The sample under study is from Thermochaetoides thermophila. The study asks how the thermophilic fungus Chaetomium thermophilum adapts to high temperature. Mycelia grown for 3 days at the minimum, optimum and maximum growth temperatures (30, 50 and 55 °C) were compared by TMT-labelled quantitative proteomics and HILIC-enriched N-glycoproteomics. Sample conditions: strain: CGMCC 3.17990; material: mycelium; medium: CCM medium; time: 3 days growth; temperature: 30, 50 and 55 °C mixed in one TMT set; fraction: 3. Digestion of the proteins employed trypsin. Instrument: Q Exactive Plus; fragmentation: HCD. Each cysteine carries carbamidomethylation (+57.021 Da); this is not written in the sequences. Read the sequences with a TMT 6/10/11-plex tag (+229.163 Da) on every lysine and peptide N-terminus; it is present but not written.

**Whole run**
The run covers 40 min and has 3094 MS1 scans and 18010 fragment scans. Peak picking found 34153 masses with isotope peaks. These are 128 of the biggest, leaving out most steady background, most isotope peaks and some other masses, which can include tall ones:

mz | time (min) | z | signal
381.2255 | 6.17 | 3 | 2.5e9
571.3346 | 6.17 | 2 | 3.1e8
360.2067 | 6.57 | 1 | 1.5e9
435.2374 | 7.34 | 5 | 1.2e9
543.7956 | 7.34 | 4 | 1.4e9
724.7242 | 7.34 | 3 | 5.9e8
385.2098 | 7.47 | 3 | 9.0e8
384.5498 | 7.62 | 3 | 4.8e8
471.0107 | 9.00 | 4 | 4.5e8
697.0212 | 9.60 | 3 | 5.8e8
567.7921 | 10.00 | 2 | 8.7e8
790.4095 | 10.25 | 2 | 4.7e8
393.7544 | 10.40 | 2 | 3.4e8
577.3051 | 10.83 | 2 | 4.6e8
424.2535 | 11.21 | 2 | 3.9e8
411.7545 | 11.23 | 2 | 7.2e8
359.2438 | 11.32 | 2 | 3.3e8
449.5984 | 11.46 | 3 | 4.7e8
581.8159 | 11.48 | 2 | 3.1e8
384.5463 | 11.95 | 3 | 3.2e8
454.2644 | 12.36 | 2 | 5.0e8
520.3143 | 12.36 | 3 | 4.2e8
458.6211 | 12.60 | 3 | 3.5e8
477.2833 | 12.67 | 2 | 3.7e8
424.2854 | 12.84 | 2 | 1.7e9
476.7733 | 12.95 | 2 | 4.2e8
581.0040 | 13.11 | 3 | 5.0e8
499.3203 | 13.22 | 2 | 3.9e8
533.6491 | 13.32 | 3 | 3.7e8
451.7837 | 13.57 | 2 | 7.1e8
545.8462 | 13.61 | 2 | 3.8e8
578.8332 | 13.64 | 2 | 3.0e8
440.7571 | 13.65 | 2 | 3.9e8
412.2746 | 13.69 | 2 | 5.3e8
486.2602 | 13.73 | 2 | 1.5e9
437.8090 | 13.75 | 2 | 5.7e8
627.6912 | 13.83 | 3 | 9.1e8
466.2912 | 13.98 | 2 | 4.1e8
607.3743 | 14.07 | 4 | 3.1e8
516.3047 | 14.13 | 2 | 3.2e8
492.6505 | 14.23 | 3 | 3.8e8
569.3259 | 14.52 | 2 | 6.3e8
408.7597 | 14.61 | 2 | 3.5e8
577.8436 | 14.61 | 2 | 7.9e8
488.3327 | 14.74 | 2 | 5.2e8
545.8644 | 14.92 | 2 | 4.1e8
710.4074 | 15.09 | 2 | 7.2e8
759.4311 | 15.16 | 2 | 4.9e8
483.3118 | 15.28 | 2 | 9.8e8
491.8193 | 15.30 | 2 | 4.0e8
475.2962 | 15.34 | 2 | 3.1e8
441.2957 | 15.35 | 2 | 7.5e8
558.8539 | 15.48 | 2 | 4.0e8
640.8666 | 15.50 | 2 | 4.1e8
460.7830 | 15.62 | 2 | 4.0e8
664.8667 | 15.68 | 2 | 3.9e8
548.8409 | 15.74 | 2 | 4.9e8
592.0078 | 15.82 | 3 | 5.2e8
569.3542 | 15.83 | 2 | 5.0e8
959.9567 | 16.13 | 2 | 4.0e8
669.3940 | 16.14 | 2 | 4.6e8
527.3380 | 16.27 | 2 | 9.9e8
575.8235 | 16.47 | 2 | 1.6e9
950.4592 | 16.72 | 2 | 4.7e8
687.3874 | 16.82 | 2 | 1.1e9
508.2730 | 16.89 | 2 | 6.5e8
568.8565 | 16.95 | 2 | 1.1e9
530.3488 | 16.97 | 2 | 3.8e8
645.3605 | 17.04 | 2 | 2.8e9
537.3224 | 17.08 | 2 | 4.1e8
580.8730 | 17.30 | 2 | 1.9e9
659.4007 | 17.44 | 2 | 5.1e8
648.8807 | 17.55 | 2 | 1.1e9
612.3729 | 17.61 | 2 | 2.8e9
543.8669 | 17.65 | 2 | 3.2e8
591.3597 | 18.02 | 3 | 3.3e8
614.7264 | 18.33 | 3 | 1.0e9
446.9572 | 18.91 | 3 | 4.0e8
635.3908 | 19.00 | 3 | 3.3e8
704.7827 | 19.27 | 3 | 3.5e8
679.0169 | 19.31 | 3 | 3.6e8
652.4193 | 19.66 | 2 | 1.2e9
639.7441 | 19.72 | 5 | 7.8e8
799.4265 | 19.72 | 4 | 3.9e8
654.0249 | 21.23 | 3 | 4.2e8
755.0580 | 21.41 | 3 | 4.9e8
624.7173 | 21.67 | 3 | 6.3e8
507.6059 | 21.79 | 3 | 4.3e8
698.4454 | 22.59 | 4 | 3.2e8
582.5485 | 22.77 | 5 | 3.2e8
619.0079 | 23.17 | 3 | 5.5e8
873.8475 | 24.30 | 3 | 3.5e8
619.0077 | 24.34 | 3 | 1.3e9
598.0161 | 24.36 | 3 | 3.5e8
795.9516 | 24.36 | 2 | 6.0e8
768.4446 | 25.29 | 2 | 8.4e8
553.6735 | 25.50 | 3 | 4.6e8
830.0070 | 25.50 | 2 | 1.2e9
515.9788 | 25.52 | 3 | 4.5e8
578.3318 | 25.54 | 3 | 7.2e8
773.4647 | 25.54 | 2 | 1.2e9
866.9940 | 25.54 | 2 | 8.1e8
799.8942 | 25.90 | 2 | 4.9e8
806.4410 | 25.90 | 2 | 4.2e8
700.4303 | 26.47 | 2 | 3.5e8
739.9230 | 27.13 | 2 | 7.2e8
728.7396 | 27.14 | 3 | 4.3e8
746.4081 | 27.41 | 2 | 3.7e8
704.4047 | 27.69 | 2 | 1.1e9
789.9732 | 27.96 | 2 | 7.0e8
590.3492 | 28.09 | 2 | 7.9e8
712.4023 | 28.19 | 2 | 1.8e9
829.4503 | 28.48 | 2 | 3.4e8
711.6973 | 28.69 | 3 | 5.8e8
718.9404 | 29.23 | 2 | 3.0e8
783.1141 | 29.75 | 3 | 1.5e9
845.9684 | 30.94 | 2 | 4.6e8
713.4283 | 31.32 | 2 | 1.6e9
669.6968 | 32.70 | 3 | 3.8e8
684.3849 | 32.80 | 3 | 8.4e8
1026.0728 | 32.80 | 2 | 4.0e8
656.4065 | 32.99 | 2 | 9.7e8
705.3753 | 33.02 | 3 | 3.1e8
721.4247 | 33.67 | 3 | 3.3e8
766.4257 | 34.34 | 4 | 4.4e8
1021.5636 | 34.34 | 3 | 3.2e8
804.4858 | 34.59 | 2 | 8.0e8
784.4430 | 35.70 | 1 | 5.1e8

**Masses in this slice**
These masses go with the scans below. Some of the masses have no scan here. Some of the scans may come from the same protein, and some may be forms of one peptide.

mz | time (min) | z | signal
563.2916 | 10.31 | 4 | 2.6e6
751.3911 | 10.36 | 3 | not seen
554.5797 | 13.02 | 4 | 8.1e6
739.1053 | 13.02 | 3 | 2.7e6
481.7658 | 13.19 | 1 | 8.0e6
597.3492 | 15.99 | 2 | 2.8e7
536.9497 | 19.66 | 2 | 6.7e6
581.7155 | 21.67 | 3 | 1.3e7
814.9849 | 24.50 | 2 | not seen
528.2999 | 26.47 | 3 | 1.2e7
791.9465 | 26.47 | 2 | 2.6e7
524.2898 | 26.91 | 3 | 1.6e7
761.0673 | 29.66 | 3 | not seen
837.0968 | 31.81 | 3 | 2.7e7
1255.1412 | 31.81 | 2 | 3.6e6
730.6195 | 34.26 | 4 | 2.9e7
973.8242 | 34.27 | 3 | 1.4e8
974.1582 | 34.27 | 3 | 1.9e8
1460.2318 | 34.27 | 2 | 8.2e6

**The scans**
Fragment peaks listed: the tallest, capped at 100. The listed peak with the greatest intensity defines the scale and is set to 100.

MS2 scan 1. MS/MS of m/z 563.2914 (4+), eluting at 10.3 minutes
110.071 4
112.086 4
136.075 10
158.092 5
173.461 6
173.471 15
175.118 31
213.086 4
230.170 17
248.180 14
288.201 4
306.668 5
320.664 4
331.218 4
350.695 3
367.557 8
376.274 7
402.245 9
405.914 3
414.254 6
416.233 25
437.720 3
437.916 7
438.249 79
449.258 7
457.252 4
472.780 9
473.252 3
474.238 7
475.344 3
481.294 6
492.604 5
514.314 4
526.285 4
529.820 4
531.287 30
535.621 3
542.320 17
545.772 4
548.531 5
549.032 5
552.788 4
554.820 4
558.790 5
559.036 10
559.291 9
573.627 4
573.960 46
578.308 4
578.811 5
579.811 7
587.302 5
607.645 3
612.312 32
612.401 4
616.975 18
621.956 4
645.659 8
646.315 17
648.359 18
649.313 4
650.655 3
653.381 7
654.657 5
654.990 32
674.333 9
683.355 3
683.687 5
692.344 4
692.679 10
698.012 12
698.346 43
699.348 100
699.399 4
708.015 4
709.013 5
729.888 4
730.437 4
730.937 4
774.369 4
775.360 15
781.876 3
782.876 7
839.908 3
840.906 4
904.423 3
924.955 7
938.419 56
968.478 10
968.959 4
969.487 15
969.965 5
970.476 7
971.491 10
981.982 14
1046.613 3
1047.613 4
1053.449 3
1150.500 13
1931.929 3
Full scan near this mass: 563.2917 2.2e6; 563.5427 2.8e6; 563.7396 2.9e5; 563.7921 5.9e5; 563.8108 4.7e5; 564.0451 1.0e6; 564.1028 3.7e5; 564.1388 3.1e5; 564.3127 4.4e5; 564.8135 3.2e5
What each peak is:
mz,ion
112.086,Imm-R-NH3
136.075,Imm-Y
158.092,y1-NH3
175.118,y1
213.086,int PD
230.170,intact tag
288.201,y2
367.557,b6+++
402.245,y3
416.233,b2
438.249,b8+++
472.780,b5++
473.252,b3
492.604,b9+++
531.287,y4
535.621,b10+++
542.320,b6-NH3++
558.790,parent-H2O++++
559.036,parent-NH3++++
559.291,parent-NH3++++ isotope
573.960,b11+++
587.302,b4
612.312,y13+++
616.975,b12+++
646.315,y5
648.359,b8-NH3++
650.655,y14+++
654.990,b13+++
692.679,b14+++
729.888,b9-NH3++
775.360,y6
924.955,b12++
938.419,y7
981.982,b13++
1053.449,y8
1150.500,y9
1931.929,y14-H2O
Candidate sequences: {"ADGNKRPDYEDENIR": "99%"}
Source protein: ribonuclease Z (CTHT_0022280, G0S423, Chaetomium thermophilum)

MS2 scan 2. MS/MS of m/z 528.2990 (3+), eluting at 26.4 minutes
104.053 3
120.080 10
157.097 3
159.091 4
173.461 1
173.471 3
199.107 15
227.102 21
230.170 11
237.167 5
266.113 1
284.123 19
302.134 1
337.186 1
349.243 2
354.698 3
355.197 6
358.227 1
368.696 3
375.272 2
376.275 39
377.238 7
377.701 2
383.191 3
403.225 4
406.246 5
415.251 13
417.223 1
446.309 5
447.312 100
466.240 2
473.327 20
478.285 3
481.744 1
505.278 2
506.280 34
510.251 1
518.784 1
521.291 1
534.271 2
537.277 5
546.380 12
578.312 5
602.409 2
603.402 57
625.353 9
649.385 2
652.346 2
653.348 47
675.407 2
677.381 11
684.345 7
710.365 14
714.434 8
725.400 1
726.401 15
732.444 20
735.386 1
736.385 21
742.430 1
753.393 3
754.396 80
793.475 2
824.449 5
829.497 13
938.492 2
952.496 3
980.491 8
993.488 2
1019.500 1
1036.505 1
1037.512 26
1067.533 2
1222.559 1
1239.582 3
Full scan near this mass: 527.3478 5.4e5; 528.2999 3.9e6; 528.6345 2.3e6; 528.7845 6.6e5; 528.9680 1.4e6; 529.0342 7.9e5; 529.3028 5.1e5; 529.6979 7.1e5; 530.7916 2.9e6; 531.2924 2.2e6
What each peak is:
mz,ion
120.080,Imm-F
157.097,int GV
199.107,int TP
227.102,int PE
230.170,intact tag
266.113,int PEG-H2O
284.123,int PEG
349.243,a1
376.275,y1
377.238,b1
383.191,int PEGV
406.246,y6-H2O++
415.251,y6++
447.312,y2
478.285,a2
506.280,b2
546.380,y3
603.402,y4
625.353,a3
653.348,b3
714.434,y5-H2O
726.401,a4
732.444,y5
736.385,b4-H2O
754.396,b4
829.497,y6
952.496,a6
980.491,b6
1019.500,b7-H2O
1037.512,b7
Candidate sequences: {"FEFTPEGVAK": "99%"}
Source protein: Transketolase (CTHT_0066780, G0SGL7, Chaetomium thermophilum)

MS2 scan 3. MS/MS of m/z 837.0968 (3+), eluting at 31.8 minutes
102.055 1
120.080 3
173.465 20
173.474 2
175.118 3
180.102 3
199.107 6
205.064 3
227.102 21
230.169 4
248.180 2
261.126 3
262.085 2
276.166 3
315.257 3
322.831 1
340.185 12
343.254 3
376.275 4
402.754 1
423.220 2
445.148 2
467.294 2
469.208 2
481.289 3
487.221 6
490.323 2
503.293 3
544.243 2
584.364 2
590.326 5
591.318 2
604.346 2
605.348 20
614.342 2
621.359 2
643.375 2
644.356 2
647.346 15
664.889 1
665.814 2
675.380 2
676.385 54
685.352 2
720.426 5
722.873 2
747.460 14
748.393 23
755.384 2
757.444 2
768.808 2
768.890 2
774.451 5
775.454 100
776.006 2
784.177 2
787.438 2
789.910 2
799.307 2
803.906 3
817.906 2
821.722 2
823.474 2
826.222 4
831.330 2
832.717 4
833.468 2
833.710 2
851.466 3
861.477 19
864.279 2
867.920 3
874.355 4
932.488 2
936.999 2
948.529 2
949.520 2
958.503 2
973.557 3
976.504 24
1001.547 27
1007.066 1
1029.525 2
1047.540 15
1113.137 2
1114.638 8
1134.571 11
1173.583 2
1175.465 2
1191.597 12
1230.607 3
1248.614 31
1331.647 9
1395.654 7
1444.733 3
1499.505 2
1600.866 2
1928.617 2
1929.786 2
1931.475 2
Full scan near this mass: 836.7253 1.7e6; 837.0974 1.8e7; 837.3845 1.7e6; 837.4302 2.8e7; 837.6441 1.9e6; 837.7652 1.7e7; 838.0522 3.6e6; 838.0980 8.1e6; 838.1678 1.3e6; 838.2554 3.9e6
What each peak is:
mz,ion
102.055,Imm-E
120.080,Imm-F
175.118,y1
199.107,int PE-CO
205.064,int M[Oxidation]G
227.102,int PE
230.169,intact tag
261.126,int LM[Oxidation]
262.085,int M[Oxidation]GG
276.166,y2
315.257,a1
340.185,int PEL
343.254,b1
487.221,int PELM[Oxidation]
490.323,b2
503.293,y4
544.243,int PELM[Oxidation]G
590.326,y5
605.348,b3
647.346,y6
676.385,b4
747.460,a5
748.393,y7
757.444,b5-H2O
775.454,b5
861.477,y8
867.920,y17++
958.503,y9-H2O
973.557,a7
976.504,y9
1001.547,b7
1029.525,y10-H2O
1047.540,y10
1114.638,b8
1134.571,y11
1173.583,y12-H2O
1191.597,y12
1230.607,y13-H2O
1248.614,y13
1331.647,y14-CH4SO
1395.654,y14
1444.733,b12-H2O
Candidate sequences: {"IFDAVPELM[Oxidation]GGSADLTGSNLTR": "99%"}
Source protein: Transketolase (CTHT_0066780, G0SGL7, Chaetomium thermophilum)

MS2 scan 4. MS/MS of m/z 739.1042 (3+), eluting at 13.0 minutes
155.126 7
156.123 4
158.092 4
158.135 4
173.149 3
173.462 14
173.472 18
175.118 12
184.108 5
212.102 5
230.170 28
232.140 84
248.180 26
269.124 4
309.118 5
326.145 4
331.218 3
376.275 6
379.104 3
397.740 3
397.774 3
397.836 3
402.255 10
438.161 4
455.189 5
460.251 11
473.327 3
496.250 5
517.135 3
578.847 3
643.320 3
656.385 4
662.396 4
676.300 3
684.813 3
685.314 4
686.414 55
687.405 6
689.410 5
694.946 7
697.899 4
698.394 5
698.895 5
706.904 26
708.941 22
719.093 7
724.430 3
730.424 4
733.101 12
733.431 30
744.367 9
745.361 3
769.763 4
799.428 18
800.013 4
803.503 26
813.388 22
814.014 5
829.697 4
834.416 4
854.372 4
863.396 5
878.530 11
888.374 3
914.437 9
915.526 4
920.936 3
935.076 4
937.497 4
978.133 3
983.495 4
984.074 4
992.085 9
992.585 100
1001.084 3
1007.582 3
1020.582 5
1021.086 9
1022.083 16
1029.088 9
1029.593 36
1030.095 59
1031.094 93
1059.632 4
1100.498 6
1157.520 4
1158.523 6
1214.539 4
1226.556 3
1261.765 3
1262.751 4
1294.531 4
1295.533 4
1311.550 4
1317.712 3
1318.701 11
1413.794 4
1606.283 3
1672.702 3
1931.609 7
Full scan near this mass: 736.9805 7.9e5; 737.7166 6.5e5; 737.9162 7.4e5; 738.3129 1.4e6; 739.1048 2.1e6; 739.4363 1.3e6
What each peak is:
mz,ion
158.092,y1-NH3
175.118,y1
230.170,intact tag
232.140,y2
331.218,b1
402.255,b3++
460.251,y4
578.847,y8++
697.899,y10-H2O++
698.394,y10-NH3++
698.895,y10-NH3++ isotope
706.904,y10++
708.941,b6++
733.101,parent-H2O+++
733.431,parent-NH3+++
799.428,y7
803.503,b3
814.014,b8++
878.530,b9++
935.076,b10++
984.074,b11-NH3++
992.585,b11++
1021.086,b12++
Candidate sequences: {"TKDQQKPIELDGR": "99%"}
Source protein: RNA 3'-terminal phosphate cyclase domain-containing protein (CTHT_0014820, G0S1U2, Chaetomium thermophilum)

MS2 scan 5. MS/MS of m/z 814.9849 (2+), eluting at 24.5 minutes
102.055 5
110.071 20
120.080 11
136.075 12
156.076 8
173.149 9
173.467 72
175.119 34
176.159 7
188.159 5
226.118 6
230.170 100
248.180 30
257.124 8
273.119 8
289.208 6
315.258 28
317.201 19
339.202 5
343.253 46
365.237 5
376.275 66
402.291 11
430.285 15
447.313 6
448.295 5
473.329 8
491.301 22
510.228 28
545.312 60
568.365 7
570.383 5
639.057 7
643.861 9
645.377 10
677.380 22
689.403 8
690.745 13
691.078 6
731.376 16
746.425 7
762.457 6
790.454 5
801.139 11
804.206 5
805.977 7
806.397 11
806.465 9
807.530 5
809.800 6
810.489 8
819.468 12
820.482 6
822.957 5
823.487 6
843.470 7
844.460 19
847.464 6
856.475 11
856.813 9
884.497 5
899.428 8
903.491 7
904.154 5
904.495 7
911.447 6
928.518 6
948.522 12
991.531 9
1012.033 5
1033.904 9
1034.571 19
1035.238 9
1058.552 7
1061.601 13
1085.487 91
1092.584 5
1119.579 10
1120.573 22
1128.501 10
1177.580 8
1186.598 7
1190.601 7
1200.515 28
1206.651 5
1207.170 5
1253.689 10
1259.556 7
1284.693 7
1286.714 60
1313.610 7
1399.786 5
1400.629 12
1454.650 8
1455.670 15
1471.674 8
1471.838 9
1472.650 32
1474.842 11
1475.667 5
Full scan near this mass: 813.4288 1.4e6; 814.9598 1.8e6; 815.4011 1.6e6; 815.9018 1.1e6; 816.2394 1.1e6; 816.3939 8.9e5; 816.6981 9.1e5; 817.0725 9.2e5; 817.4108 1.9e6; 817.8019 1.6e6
What each peak is:
mz,ion
102.055,Imm-E
230.170,intact tag
315.258,a1
339.202,int PQL
343.253,b1
376.275,y1
491.301,y2
568.365,b3
643.861,y10++
762.457,y5
805.977,parent-H2O++
806.465,parent-NH3++
810.489,b5
819.468,y6
948.522,y7
1061.601,y8
1253.689,b10
1286.714,y10
Candidate sequences: {"LPQLEGSAIDK": "99%"}
Source protein: Transketolase (CTHT_0066780, G0SGL7, Chaetomium thermophilum)

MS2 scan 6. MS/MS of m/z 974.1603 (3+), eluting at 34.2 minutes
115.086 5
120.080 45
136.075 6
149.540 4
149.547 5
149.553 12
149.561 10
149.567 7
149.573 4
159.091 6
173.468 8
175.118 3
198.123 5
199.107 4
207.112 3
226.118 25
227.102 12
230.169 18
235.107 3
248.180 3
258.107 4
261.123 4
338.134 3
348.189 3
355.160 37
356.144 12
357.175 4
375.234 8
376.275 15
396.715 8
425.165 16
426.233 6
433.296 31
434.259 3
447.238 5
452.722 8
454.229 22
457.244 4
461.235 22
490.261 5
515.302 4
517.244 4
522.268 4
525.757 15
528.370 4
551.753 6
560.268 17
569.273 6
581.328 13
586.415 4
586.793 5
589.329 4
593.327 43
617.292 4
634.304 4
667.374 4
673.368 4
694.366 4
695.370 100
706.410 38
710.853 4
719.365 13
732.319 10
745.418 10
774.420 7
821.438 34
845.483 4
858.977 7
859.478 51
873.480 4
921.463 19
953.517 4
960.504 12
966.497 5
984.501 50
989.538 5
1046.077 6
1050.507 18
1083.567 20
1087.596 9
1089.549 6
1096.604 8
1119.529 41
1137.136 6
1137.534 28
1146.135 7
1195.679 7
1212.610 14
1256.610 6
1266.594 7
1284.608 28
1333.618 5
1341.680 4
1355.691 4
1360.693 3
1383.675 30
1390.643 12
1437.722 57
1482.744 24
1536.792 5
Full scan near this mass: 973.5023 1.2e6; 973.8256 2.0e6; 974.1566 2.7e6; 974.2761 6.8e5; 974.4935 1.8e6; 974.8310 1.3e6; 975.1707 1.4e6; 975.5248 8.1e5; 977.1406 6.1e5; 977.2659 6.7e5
What each peak is:
mz,ion
120.080,Imm-F
136.075,Imm-Y
198.123,int PQ-CO
199.107,int PE-CO
207.112,int SF-CO
226.118,int PQ
227.102,int PE
230.169,intact tag
235.107,int SF
258.107,int QE
338.134,int PEE-H2O
355.160,int PQE
356.144,int PEE
357.175,int QEV
376.275,y1
433.296,y2
434.259,b2
454.229,int VPQE
581.328,b3
593.327,y3
617.292,int PQEVY
667.374,a4
695.370,b4
706.410,y4
710.853,y10-NH3++
719.365,y10++
732.319,int PQEVYD
821.438,y5
921.463,b6
966.497,y6-H2O
984.501,y6
1050.507,b7
1083.567,y7
1119.529,b8-H2O
1137.534,b8
1212.610,y8
1256.610,a9
1266.594,b9-H2O
1284.608,b9
1383.675,b10
1437.722,y10
1482.744,b11
1536.792,y11
Candidate sequences: {"FGFNPEESFVVPQEVYDLCGK isolated at M+1": "99%"}
Source protein: Transketolase (CTHT_0066780, G0SGL7, Chaetomium thermophilum)

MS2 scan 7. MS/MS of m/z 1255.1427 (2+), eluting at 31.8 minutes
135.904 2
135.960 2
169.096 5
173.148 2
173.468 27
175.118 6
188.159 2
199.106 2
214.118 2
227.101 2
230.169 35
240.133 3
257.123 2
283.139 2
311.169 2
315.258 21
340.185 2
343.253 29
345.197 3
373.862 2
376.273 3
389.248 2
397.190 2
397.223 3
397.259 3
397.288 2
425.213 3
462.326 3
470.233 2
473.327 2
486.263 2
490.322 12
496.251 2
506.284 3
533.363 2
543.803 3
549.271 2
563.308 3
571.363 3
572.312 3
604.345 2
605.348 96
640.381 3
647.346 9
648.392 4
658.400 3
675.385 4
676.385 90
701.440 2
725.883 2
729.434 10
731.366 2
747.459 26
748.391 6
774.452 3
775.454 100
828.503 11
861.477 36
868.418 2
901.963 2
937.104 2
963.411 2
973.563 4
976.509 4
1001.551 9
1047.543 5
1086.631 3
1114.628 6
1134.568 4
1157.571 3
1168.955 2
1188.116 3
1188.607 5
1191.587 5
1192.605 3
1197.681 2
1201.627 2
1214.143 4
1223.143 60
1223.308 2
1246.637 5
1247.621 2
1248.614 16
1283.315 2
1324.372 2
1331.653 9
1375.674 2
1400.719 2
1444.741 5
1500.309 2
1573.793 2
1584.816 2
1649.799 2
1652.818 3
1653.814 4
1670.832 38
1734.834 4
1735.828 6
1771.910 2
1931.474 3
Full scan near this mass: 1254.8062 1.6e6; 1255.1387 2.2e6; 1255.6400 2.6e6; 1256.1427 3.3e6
The same neutral mass as scan 3, at another charge and at about the same time. Shared peaks include scan 3's y6, y7, y8, y9, y10, y11, y12 and y13.
What each peak is:
mz,ion
175.118,y1
199.106,int PE-CO
227.101,int PE
230.169,intact tag
315.258,a1
340.185,int PEL
343.253,b1
389.248,y3
462.326,a2
486.263,y4-NH3
490.322,b2
572.312,y5-H2O
605.348,b3
647.346,y6
648.392,a4
676.385,b4
731.366,y7-NH3
747.459,a5
748.391,y7
775.454,b5
861.477,y8
976.509,y9
1001.551,b7
1047.543,y10
1086.631,a8
1114.628,b8
1134.568,y11
1191.587,y12
1223.143,parent-CH4SO++
1246.637,parent-NH3++
1248.614,y13
1331.653,y14-CH4SO
1444.741,b12-H2O
1584.816,b14-CH4SO
1670.832,y17-CH4SO
1734.834,y17
1735.828,y17 isotope
Candidate sequences: {"IFDAVPELM[Oxidation]GGSADLTGSNLTR": "99%"}
Source protein: Transketolase (CTHT_0066780, G0SGL7, Chaetomium thermophilum)

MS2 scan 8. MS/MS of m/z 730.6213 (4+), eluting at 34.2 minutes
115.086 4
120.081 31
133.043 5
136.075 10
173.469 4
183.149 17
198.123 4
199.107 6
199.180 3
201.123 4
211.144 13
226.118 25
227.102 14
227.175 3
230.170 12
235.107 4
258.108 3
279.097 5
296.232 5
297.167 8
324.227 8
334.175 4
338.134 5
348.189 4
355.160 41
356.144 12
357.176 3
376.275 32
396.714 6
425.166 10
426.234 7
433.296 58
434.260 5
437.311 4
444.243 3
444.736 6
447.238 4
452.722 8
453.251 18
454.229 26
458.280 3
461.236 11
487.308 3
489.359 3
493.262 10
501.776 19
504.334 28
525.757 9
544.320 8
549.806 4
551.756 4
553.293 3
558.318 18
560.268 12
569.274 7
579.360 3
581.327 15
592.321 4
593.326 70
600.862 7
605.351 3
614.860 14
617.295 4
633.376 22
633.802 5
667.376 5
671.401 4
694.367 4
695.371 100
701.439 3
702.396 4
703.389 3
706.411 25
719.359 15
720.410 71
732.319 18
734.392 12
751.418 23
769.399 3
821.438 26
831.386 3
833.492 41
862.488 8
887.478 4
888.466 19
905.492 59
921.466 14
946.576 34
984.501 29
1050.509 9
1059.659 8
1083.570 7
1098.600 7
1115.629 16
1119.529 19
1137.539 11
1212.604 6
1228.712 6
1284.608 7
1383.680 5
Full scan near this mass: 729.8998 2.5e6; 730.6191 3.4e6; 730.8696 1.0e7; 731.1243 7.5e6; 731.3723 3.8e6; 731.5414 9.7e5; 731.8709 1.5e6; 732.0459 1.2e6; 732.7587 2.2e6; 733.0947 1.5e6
What each peak is:
mz,ion
120.081,Imm-F
133.043,Imm-C(cam)
136.075,Imm-Y
230.170,intact tag
297.167,y3++
334.175,int SFV
338.134,int PEE-H2O
355.160,int PQE
356.144,int PEE
357.176,int QEV
376.275,y1
433.296,y2
434.260,b2
454.229,int VPQE
581.327,b3
593.326,y3
617.295,int PQEVY
667.376,a4
695.371,b4
706.411,y4
719.359,y10++
732.319,int PQEVYD
821.438,y5
921.466,b6
984.501,y6
1050.509,b7
1083.570,y7
1119.529,b8-H2O
1137.539,b8
1212.604,y8
1284.608,b9
1383.680,b10
Candidate sequences: {"FGFNPEESFVVPQEVYDLCGK": "99%"}
Source protein: Transketolase (CTHT_0066780, G0SGL7, Chaetomium thermophilum)

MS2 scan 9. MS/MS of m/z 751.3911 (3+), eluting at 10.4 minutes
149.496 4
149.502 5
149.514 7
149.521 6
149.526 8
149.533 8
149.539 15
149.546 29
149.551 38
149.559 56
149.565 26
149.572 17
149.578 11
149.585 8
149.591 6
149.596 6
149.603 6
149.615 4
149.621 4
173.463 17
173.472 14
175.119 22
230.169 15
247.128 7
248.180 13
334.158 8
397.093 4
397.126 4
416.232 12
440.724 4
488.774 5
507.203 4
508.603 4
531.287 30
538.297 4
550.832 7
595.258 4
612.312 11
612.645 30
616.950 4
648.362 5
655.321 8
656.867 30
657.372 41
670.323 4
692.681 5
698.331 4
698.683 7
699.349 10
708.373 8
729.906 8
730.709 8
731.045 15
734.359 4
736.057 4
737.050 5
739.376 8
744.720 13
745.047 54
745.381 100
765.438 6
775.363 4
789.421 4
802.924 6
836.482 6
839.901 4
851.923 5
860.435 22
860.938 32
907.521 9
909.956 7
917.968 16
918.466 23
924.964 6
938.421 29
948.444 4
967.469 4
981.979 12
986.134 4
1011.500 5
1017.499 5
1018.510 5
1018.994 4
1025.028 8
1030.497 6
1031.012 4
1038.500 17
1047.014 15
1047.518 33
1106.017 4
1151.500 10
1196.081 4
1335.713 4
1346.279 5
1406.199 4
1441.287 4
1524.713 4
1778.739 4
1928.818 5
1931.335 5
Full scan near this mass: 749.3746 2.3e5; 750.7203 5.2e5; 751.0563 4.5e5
What each peak is:
mz,ion
175.119,y1
230.169,intact tag
416.232,b2
531.287,y4
550.832,b6++
612.312,y13+++
612.645,y13+++ isotope
648.362,b8-NH3++
656.867,b8++
657.372,b8++ isotope
744.720,parent-H2O+++
745.047,parent-NH3+++
745.381,parent-NH3+++ isotope
775.363,y6
802.924,b10++
851.923,b11-NH3++
860.435,b11++
860.938,b11++ isotope
917.968,y13++
918.466,y13++ isotope
924.964,b12++
938.421,y7
981.979,b13++
Candidate sequences: {"ADGNKRPDYEDENIR isolated at M+2": "99%"}
Source protein: ribonuclease Z (CTHT_0022280, G0S423, Chaetomium thermophilum)

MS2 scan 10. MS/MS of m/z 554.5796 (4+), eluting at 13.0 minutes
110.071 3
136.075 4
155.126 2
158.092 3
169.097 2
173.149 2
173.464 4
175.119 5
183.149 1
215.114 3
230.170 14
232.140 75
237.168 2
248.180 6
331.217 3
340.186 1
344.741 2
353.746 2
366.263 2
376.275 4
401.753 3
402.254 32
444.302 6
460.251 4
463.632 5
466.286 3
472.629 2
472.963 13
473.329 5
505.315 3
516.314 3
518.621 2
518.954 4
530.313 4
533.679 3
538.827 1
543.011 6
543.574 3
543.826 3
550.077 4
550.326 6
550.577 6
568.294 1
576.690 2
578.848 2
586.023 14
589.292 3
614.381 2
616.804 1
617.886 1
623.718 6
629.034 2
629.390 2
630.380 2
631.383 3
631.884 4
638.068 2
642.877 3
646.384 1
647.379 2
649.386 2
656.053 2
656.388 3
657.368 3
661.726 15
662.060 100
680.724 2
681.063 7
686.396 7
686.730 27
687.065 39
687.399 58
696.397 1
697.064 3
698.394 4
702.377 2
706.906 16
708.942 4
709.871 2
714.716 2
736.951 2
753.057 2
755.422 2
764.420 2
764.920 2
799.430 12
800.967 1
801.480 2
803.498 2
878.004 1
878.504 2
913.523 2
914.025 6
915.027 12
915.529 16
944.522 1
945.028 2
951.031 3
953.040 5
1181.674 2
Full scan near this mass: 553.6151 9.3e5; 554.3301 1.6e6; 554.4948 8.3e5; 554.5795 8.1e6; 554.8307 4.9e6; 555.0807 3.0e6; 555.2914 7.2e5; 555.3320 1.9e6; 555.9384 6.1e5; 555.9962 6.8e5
The same neutral mass as scan 4, in a different charge state and at about the same time. Shared peaks include scan 4's b3++, b6++, y1, y2, y4, y7, y8++ and y10++.
What each peak is:
mz,ion
158.092,y1-NH3
175.119,y1
215.114,y2-NH3
230.170,intact tag
232.140,y2
331.217,b1
340.186,int PIE
344.741,b2++
402.254,b3++
460.251,y4
466.286,b4++
472.963,b6+++
505.315,b7+++
530.313,b5++
543.011,b8+++
550.077,parent-H2O++++
550.326,parent-NH3++++
550.577,parent-NH3++++ isotope
568.294,int PIELD
578.848,y8++
586.023,b9+++
589.292,y5
614.381,int QQK
623.718,b10+++
629.034,y12+++
642.877,y9++
662.060,b11+++
681.063,b12+++
698.394,y10-NH3++
702.377,y6
706.906,y10++
708.942,b6++
764.420,y11++
764.920,y11++ isotope
799.430,y7
803.498,b3
Candidate sequences: {"TKDQQKPIELDGR": "99%"}
Source protein: RNA 3'-terminal phosphate cyclase domain-containing protein (CTHT_0014820, G0S1U2, Chaetomium thermophilum)

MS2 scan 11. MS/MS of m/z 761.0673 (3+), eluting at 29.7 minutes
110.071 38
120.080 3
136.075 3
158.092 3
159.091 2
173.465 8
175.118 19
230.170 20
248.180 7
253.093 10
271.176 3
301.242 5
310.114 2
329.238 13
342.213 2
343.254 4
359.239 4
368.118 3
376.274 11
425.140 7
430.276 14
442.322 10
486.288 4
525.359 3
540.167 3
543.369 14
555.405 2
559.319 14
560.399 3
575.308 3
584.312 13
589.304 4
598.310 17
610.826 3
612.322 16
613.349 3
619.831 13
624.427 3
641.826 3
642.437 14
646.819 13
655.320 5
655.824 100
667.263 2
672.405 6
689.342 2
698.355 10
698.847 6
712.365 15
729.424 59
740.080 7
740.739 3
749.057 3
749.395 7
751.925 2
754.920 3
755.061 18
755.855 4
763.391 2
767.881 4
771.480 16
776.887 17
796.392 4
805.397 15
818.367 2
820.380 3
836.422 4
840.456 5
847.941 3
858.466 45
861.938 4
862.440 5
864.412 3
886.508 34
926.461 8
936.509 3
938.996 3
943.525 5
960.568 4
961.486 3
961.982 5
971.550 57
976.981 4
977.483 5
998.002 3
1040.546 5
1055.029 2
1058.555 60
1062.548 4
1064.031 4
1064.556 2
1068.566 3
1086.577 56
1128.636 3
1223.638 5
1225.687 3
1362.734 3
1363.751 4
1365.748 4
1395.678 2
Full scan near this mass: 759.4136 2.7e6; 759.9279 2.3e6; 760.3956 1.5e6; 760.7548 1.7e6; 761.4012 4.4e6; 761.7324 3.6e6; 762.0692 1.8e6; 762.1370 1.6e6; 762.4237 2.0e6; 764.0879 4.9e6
What each peak is:
mz,ion
110.071,Imm-H
158.092,y1-NH3
175.118,y1
230.170,intact tag
253.093,int DH
271.176,y2-NH3
301.242,a1
310.114,int GDH
329.238,b1
342.213,y3-NH3
359.239,y3
368.118,int DHD
425.140,int DGDH
430.276,y4
442.322,b2
525.359,b3-H2O
543.369,b3
559.319,y5
589.304,b9-H2O++
598.310,b9++
612.322,y11++
624.427,b4-H2O
642.437,b4
646.819,b10-H2O++
655.824,b10++
672.405,y6
689.342,y13-H2O++
712.365,b11++
729.424,y7
755.061,parent-H2O+++
755.855,y14++
767.881,b12-H2O++
771.480,b5
776.887,b12++
796.392,b13-H2O++
805.397,b13++
820.380,y15++
840.456,y8-H2O
858.466,y8
861.938,b14++
862.440,b14++ isotope
886.508,b6
926.461,b15++
943.525,b7
961.982,b16++
971.550,y9
976.981,y18++
977.483,y18++ isotope
1040.546,b8-H2O
1058.555,b8
1068.566,y10-H2O
1086.577,y10
1223.638,y11
1395.678,y13
Candidate sequences: {"VLTVEDGDHDLEGIEAAIR": "99%"}
Source protein: Transketolase (CTHT_0066780, G0SGL7, Chaetomium thermophilum)

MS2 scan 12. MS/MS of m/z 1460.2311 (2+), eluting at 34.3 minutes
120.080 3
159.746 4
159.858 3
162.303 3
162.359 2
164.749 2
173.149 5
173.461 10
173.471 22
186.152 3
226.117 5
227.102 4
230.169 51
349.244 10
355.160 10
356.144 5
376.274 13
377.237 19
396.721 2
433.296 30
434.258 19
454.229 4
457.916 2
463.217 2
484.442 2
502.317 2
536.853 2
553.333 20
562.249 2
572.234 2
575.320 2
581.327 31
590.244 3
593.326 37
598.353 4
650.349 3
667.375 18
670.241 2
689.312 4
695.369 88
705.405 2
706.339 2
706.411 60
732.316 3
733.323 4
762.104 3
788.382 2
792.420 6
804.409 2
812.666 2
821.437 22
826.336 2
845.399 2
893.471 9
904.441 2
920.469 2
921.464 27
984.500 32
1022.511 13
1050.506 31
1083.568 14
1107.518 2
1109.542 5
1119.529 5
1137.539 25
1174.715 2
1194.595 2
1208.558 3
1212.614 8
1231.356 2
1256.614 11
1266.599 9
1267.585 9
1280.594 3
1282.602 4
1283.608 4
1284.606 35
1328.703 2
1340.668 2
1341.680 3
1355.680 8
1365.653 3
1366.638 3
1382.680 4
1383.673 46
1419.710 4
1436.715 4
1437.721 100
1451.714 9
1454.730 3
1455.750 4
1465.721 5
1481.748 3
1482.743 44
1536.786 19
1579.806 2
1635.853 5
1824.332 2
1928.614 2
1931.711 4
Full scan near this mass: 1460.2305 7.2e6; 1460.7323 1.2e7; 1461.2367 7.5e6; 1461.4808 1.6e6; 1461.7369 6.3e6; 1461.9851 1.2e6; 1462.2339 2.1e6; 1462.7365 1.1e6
The same neutral mass as scan 8, in a different charge state and at about the same time. Shared peaks include that scan's y1, y2, y3, y4, y5, y6, y7 and y8.
What each peak is:
mz,ion
120.080,Imm-F
226.117,int PQ
227.102,int PE
230.169,intact tag
349.244,a1
355.160,int PQE
356.144,int PEE
376.274,y1
377.237,b1
433.296,y2
434.258,b2
454.229,int VPQE
463.217,int ESFV
553.333,a3
575.320,y3-H2O
581.327,b3
590.244,int PEESF
593.326,y3
667.375,a4
689.312,int PEESFV
695.369,b4
706.411,y4
732.316,int PQEVYD
792.420,b5
804.409,y5-NH3
821.437,y5
893.471,a6
904.441,b6-NH3
921.464,b6
984.500,y6
1022.511,a7
1050.506,b7
1083.568,y7
1109.542,a8
1119.529,b8-H2O
1137.539,b8
1194.595,y8-H2O
1212.614,y8
1256.614,a9
1266.599,b9-H2O
1267.585,b9-NH3
1284.606,b9
1340.668,y9
1341.680,y9 isotope
1355.680,a10
1365.653,b10-H2O
1366.638,b10-NH3
1383.673,b10
1419.710,y10-H2O
1437.721,y10
1451.714,parent-NH3++
1465.721,b11-NH3
1482.743,b11
1536.786,y11
1579.806,b12
1635.853,y12
Candidate sequences: {"FGFNPEESFVVPQEVYDLCGK": "99%"}
Source protein: Transketolase (CTHT_0066780, G0SGL7, Chaetomium thermophilum)

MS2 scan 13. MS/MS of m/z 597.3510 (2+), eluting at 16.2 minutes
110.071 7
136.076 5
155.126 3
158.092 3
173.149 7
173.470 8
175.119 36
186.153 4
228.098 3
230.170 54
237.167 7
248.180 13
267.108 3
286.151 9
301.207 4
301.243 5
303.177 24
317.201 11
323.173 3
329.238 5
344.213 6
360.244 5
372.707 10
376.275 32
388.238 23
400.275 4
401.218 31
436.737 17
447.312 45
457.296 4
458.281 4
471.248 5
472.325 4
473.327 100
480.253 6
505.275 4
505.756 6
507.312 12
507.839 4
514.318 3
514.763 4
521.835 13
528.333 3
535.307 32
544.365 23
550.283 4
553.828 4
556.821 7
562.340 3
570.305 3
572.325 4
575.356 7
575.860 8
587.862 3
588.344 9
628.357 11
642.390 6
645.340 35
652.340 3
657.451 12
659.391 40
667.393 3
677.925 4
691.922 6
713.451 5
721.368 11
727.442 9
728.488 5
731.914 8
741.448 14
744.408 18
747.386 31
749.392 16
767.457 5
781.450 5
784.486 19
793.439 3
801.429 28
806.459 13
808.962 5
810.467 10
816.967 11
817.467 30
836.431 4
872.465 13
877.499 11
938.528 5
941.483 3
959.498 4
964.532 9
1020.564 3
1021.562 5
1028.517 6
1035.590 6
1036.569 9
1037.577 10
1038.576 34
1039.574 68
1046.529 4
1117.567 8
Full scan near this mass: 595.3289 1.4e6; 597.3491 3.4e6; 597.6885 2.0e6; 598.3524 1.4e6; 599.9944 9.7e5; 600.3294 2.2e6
What each peak is:
mz,ion
230.170,intact tag
317.201,b1
360.244,a2
376.275,y1
388.238,b2
447.312,y2
507.312,a3
535.307,b3
562.340,y3
588.344,parent-H2O++
659.391,y4
747.386,b5
806.459,y5
877.499,y6
Candidate sequences: {"SAFPDAK": "90%"}
Source protein: Metallo-beta-lactamase domain-containing protein (CTHT_0013210, G0S1D5, Chaetomium thermophilum)

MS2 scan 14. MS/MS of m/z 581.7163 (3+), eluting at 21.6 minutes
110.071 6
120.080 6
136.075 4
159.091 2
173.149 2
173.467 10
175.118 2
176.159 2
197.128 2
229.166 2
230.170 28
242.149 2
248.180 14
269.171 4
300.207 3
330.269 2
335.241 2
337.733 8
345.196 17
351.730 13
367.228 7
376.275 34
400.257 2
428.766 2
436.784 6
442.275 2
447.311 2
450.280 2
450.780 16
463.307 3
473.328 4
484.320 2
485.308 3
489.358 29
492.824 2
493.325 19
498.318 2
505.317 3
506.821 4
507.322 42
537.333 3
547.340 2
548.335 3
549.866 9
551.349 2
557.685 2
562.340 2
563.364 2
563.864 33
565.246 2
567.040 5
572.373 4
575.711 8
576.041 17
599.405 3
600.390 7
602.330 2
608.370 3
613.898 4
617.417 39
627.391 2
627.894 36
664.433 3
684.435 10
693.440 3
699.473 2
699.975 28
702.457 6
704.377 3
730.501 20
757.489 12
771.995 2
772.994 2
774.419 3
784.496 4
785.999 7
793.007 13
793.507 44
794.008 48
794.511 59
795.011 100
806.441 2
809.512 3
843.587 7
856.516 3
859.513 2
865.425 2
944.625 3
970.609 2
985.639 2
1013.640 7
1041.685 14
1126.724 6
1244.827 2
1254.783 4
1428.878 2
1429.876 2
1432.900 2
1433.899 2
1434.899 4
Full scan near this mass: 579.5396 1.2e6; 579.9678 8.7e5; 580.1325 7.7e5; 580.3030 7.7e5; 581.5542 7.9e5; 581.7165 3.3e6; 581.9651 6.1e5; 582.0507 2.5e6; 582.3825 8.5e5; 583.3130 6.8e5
What each peak is:
mz,ion
230.170,intact tag
242.149,int IQ
345.196,b1
351.730,b2++
376.275,y1
400.257,b3++
450.780,b4++
489.358,y2
498.318,b5-H2O++
507.322,b5++
563.864,b6++
575.711,parent-H2O+++
576.041,parent-NH3+++
599.405,y3-H2O
600.390,y3-NH3
617.417,y3
627.894,b7++
684.435,b8++
699.975,y8++
702.457,b2
730.501,y4
843.587,y5
944.625,y6
985.639,a5
1013.640,b5
1041.685,y7
1126.724,b6
1254.783,b7
Candidate sequences: {"DKPTLIQLK": "99%"}
Source protein: Transketolase (CTHT_0066780, G0SGL7, Chaetomium thermophilum)

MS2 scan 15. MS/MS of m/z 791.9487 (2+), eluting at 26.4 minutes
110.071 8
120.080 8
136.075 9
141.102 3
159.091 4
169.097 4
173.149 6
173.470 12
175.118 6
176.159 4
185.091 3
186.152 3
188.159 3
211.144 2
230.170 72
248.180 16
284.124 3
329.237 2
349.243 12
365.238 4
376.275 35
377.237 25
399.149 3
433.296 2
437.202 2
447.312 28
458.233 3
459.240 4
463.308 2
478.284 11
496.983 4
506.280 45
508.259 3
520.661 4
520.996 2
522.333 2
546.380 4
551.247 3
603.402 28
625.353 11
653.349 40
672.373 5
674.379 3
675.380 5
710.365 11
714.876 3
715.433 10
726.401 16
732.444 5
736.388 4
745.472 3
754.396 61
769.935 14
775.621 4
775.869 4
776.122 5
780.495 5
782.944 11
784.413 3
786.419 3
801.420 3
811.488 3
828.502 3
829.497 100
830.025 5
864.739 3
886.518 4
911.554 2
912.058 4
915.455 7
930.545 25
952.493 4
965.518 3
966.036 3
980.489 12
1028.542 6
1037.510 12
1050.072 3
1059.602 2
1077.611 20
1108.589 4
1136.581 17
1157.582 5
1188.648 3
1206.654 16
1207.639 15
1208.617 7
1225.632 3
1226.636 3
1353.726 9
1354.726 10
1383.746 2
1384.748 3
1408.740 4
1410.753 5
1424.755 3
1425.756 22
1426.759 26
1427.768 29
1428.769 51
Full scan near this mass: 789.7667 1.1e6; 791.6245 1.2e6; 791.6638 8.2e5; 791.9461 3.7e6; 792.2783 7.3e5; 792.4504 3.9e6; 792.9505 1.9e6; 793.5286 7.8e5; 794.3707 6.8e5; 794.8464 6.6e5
The same neutral mass as scan 2, at another charge and at about the same time. The peaks in common include that scan's b6, b7, y1, y2, y3, y4, y5 and y6.
What each peak is:
mz,ion
120.080,Imm-F
230.170,intact tag
284.124,int PEG
349.243,a1
376.275,y1
377.237,b1
447.312,y2
478.284,a2
506.280,b2
546.380,y3
603.402,y4
625.353,a3
653.349,b3
726.401,a4
732.444,y5
736.388,b4-H2O
754.396,b4
782.944,parent-H2O++
811.488,y6-H2O
829.497,y6
930.545,y7
952.493,a6
980.489,b6
1037.510,b7
1059.602,y8-H2O
1077.611,y8
1108.589,a8
1136.581,b8
1188.648,y9-H2O
1206.654,y9
Candidate sequences: {"FEFTPEGVAK": "99%"}
Source protein: Transketolase (CTHT_0066780, G0SGL7, Chaetomium thermophilum)

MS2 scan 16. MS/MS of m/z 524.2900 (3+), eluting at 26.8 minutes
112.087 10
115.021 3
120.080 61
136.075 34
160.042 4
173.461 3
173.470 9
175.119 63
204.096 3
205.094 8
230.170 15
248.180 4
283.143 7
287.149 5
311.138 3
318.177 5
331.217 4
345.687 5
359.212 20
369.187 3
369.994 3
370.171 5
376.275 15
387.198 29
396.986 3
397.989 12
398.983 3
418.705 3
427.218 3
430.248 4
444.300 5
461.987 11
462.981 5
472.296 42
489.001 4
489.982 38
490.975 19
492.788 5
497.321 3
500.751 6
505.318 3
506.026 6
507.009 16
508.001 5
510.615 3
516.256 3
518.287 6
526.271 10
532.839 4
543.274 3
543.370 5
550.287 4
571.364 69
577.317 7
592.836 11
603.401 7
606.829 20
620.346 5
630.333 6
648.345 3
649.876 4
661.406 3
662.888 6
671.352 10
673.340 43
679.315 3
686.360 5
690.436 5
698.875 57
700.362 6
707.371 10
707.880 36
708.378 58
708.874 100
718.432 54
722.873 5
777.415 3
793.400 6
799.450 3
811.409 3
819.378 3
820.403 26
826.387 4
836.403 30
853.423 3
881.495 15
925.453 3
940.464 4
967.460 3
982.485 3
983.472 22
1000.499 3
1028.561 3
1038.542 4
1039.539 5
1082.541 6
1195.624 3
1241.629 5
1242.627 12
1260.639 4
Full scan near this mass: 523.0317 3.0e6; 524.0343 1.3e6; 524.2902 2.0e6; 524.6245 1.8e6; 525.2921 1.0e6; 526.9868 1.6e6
What each peak is:
mz,ion
112.087,Imm-R-NH3
120.080,Imm-F
136.075,Imm-Y
175.119,y1
230.170,intact tag
283.143,int FY-CO
311.138,int FY
331.217,a1
345.687,y5++
359.212,b1
369.187,y3-H2O
370.171,y3-NH3
387.198,y3
418.705,y6-NH3++
427.218,y6++
444.300,a2
472.296,b2
500.751,y7++
516.256,int FRPD
518.287,parent-H2O+++
526.271,y4-NH3
543.370,a3
550.287,y8++
571.364,b3
592.836,b7++
606.829,y9++
673.340,y5-NH3
690.436,a4
698.875,b9++
718.432,b4
836.403,y6-NH3
853.423,y6
881.495,b5
982.485,y7-H2O
983.472,y7-NH3
1000.499,y7
1028.561,b6
1082.541,y8-NH3
1195.624,y9-NH3
Candidate sequences: {"ELVFYFRPDR": "99%"}
Source protein: Metallo-beta-lactamase domain-containing protein (CTHT_0013210, G0S1D5, Chaetomium thermophilum)

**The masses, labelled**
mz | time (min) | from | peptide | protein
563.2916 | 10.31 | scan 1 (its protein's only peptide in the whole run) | ADGNKRPDYEDENIR | ribonuclease Z (G0S423) (rests on one peptide)
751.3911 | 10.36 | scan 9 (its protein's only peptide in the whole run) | ADGNKRPDYEDENIR isolated at M+2 | ribonuclease Z (G0S423) (rests on one peptide)
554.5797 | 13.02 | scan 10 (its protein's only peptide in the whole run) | TKDQQKPIELDGR | RNA 3'-terminal phosphate cyclase domain-containing protein (G0S1U2) (rests on one peptide)
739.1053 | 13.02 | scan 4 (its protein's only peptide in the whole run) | TKDQQKPIELDGR | RNA 3'-terminal phosphate cyclase domain-containing protein (G0S1U2) (rests on one peptide)
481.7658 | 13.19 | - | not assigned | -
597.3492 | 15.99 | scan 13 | SAFPDAK | Metallo-beta-lactamase domain-containing protein (G0S1D5)
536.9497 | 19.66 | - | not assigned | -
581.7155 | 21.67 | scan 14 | DKPTLIQLK | Transketolase (G0SGL7)
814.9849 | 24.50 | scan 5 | LPQLEGSAIDK | Transketolase (G0SGL7)
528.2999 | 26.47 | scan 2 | FEFTPEGVAK | Transketolase (G0SGL7)
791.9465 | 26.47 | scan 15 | FEFTPEGVAK | Transketolase (G0SGL7)
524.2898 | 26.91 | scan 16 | ELVFYFRPDR | Metallo-beta-lactamase domain-containing protein (G0S1D5)
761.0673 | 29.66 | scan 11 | VLTVEDGDHDLEGIEAAIR | Transketolase (G0SGL7)
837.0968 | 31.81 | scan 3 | IFDAVPELM[Oxidation]GGSADLTGSNLTR | Transketolase (G0SGL7)
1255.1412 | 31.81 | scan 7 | IFDAVPELM[Oxidation]GGSADLTGSNLTR | Transketolase (G0SGL7)
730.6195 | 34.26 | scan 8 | FGFNPEESFVVPQEVYDLCGK | Transketolase (G0SGL7)
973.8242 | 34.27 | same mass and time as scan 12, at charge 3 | FGFNPEESFVVPQEVYDLCGK | Transketolase (G0SGL7)
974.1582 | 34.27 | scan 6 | FGFNPEESFVVPQEVYDLCGK isolated at M+1 | Transketolase (G0SGL7)
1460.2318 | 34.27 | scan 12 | FGFNPEESFVVPQEVYDLCGK | Transketolase (G0SGL7)

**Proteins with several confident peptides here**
- Scans 2, 3, 5, 6, 7, 8, 11, 12, 14 and 15: 6 peptides of Transketolase (CTHT_0066780, G0SGL7, Chaetomium thermophilum). These scans cover residues 215-233, 240-248, 280-300, 369-390, 530-540 and 650-659 of its 686 residues.
- Scans 13 and 16: 2 peptides of Metallo-beta-lactamase domain-containing protein (CTHT_0013210, G0S1D5, Chaetomium thermophilum). These scans cover residues 94-100 and 163-172 of its 287 residues.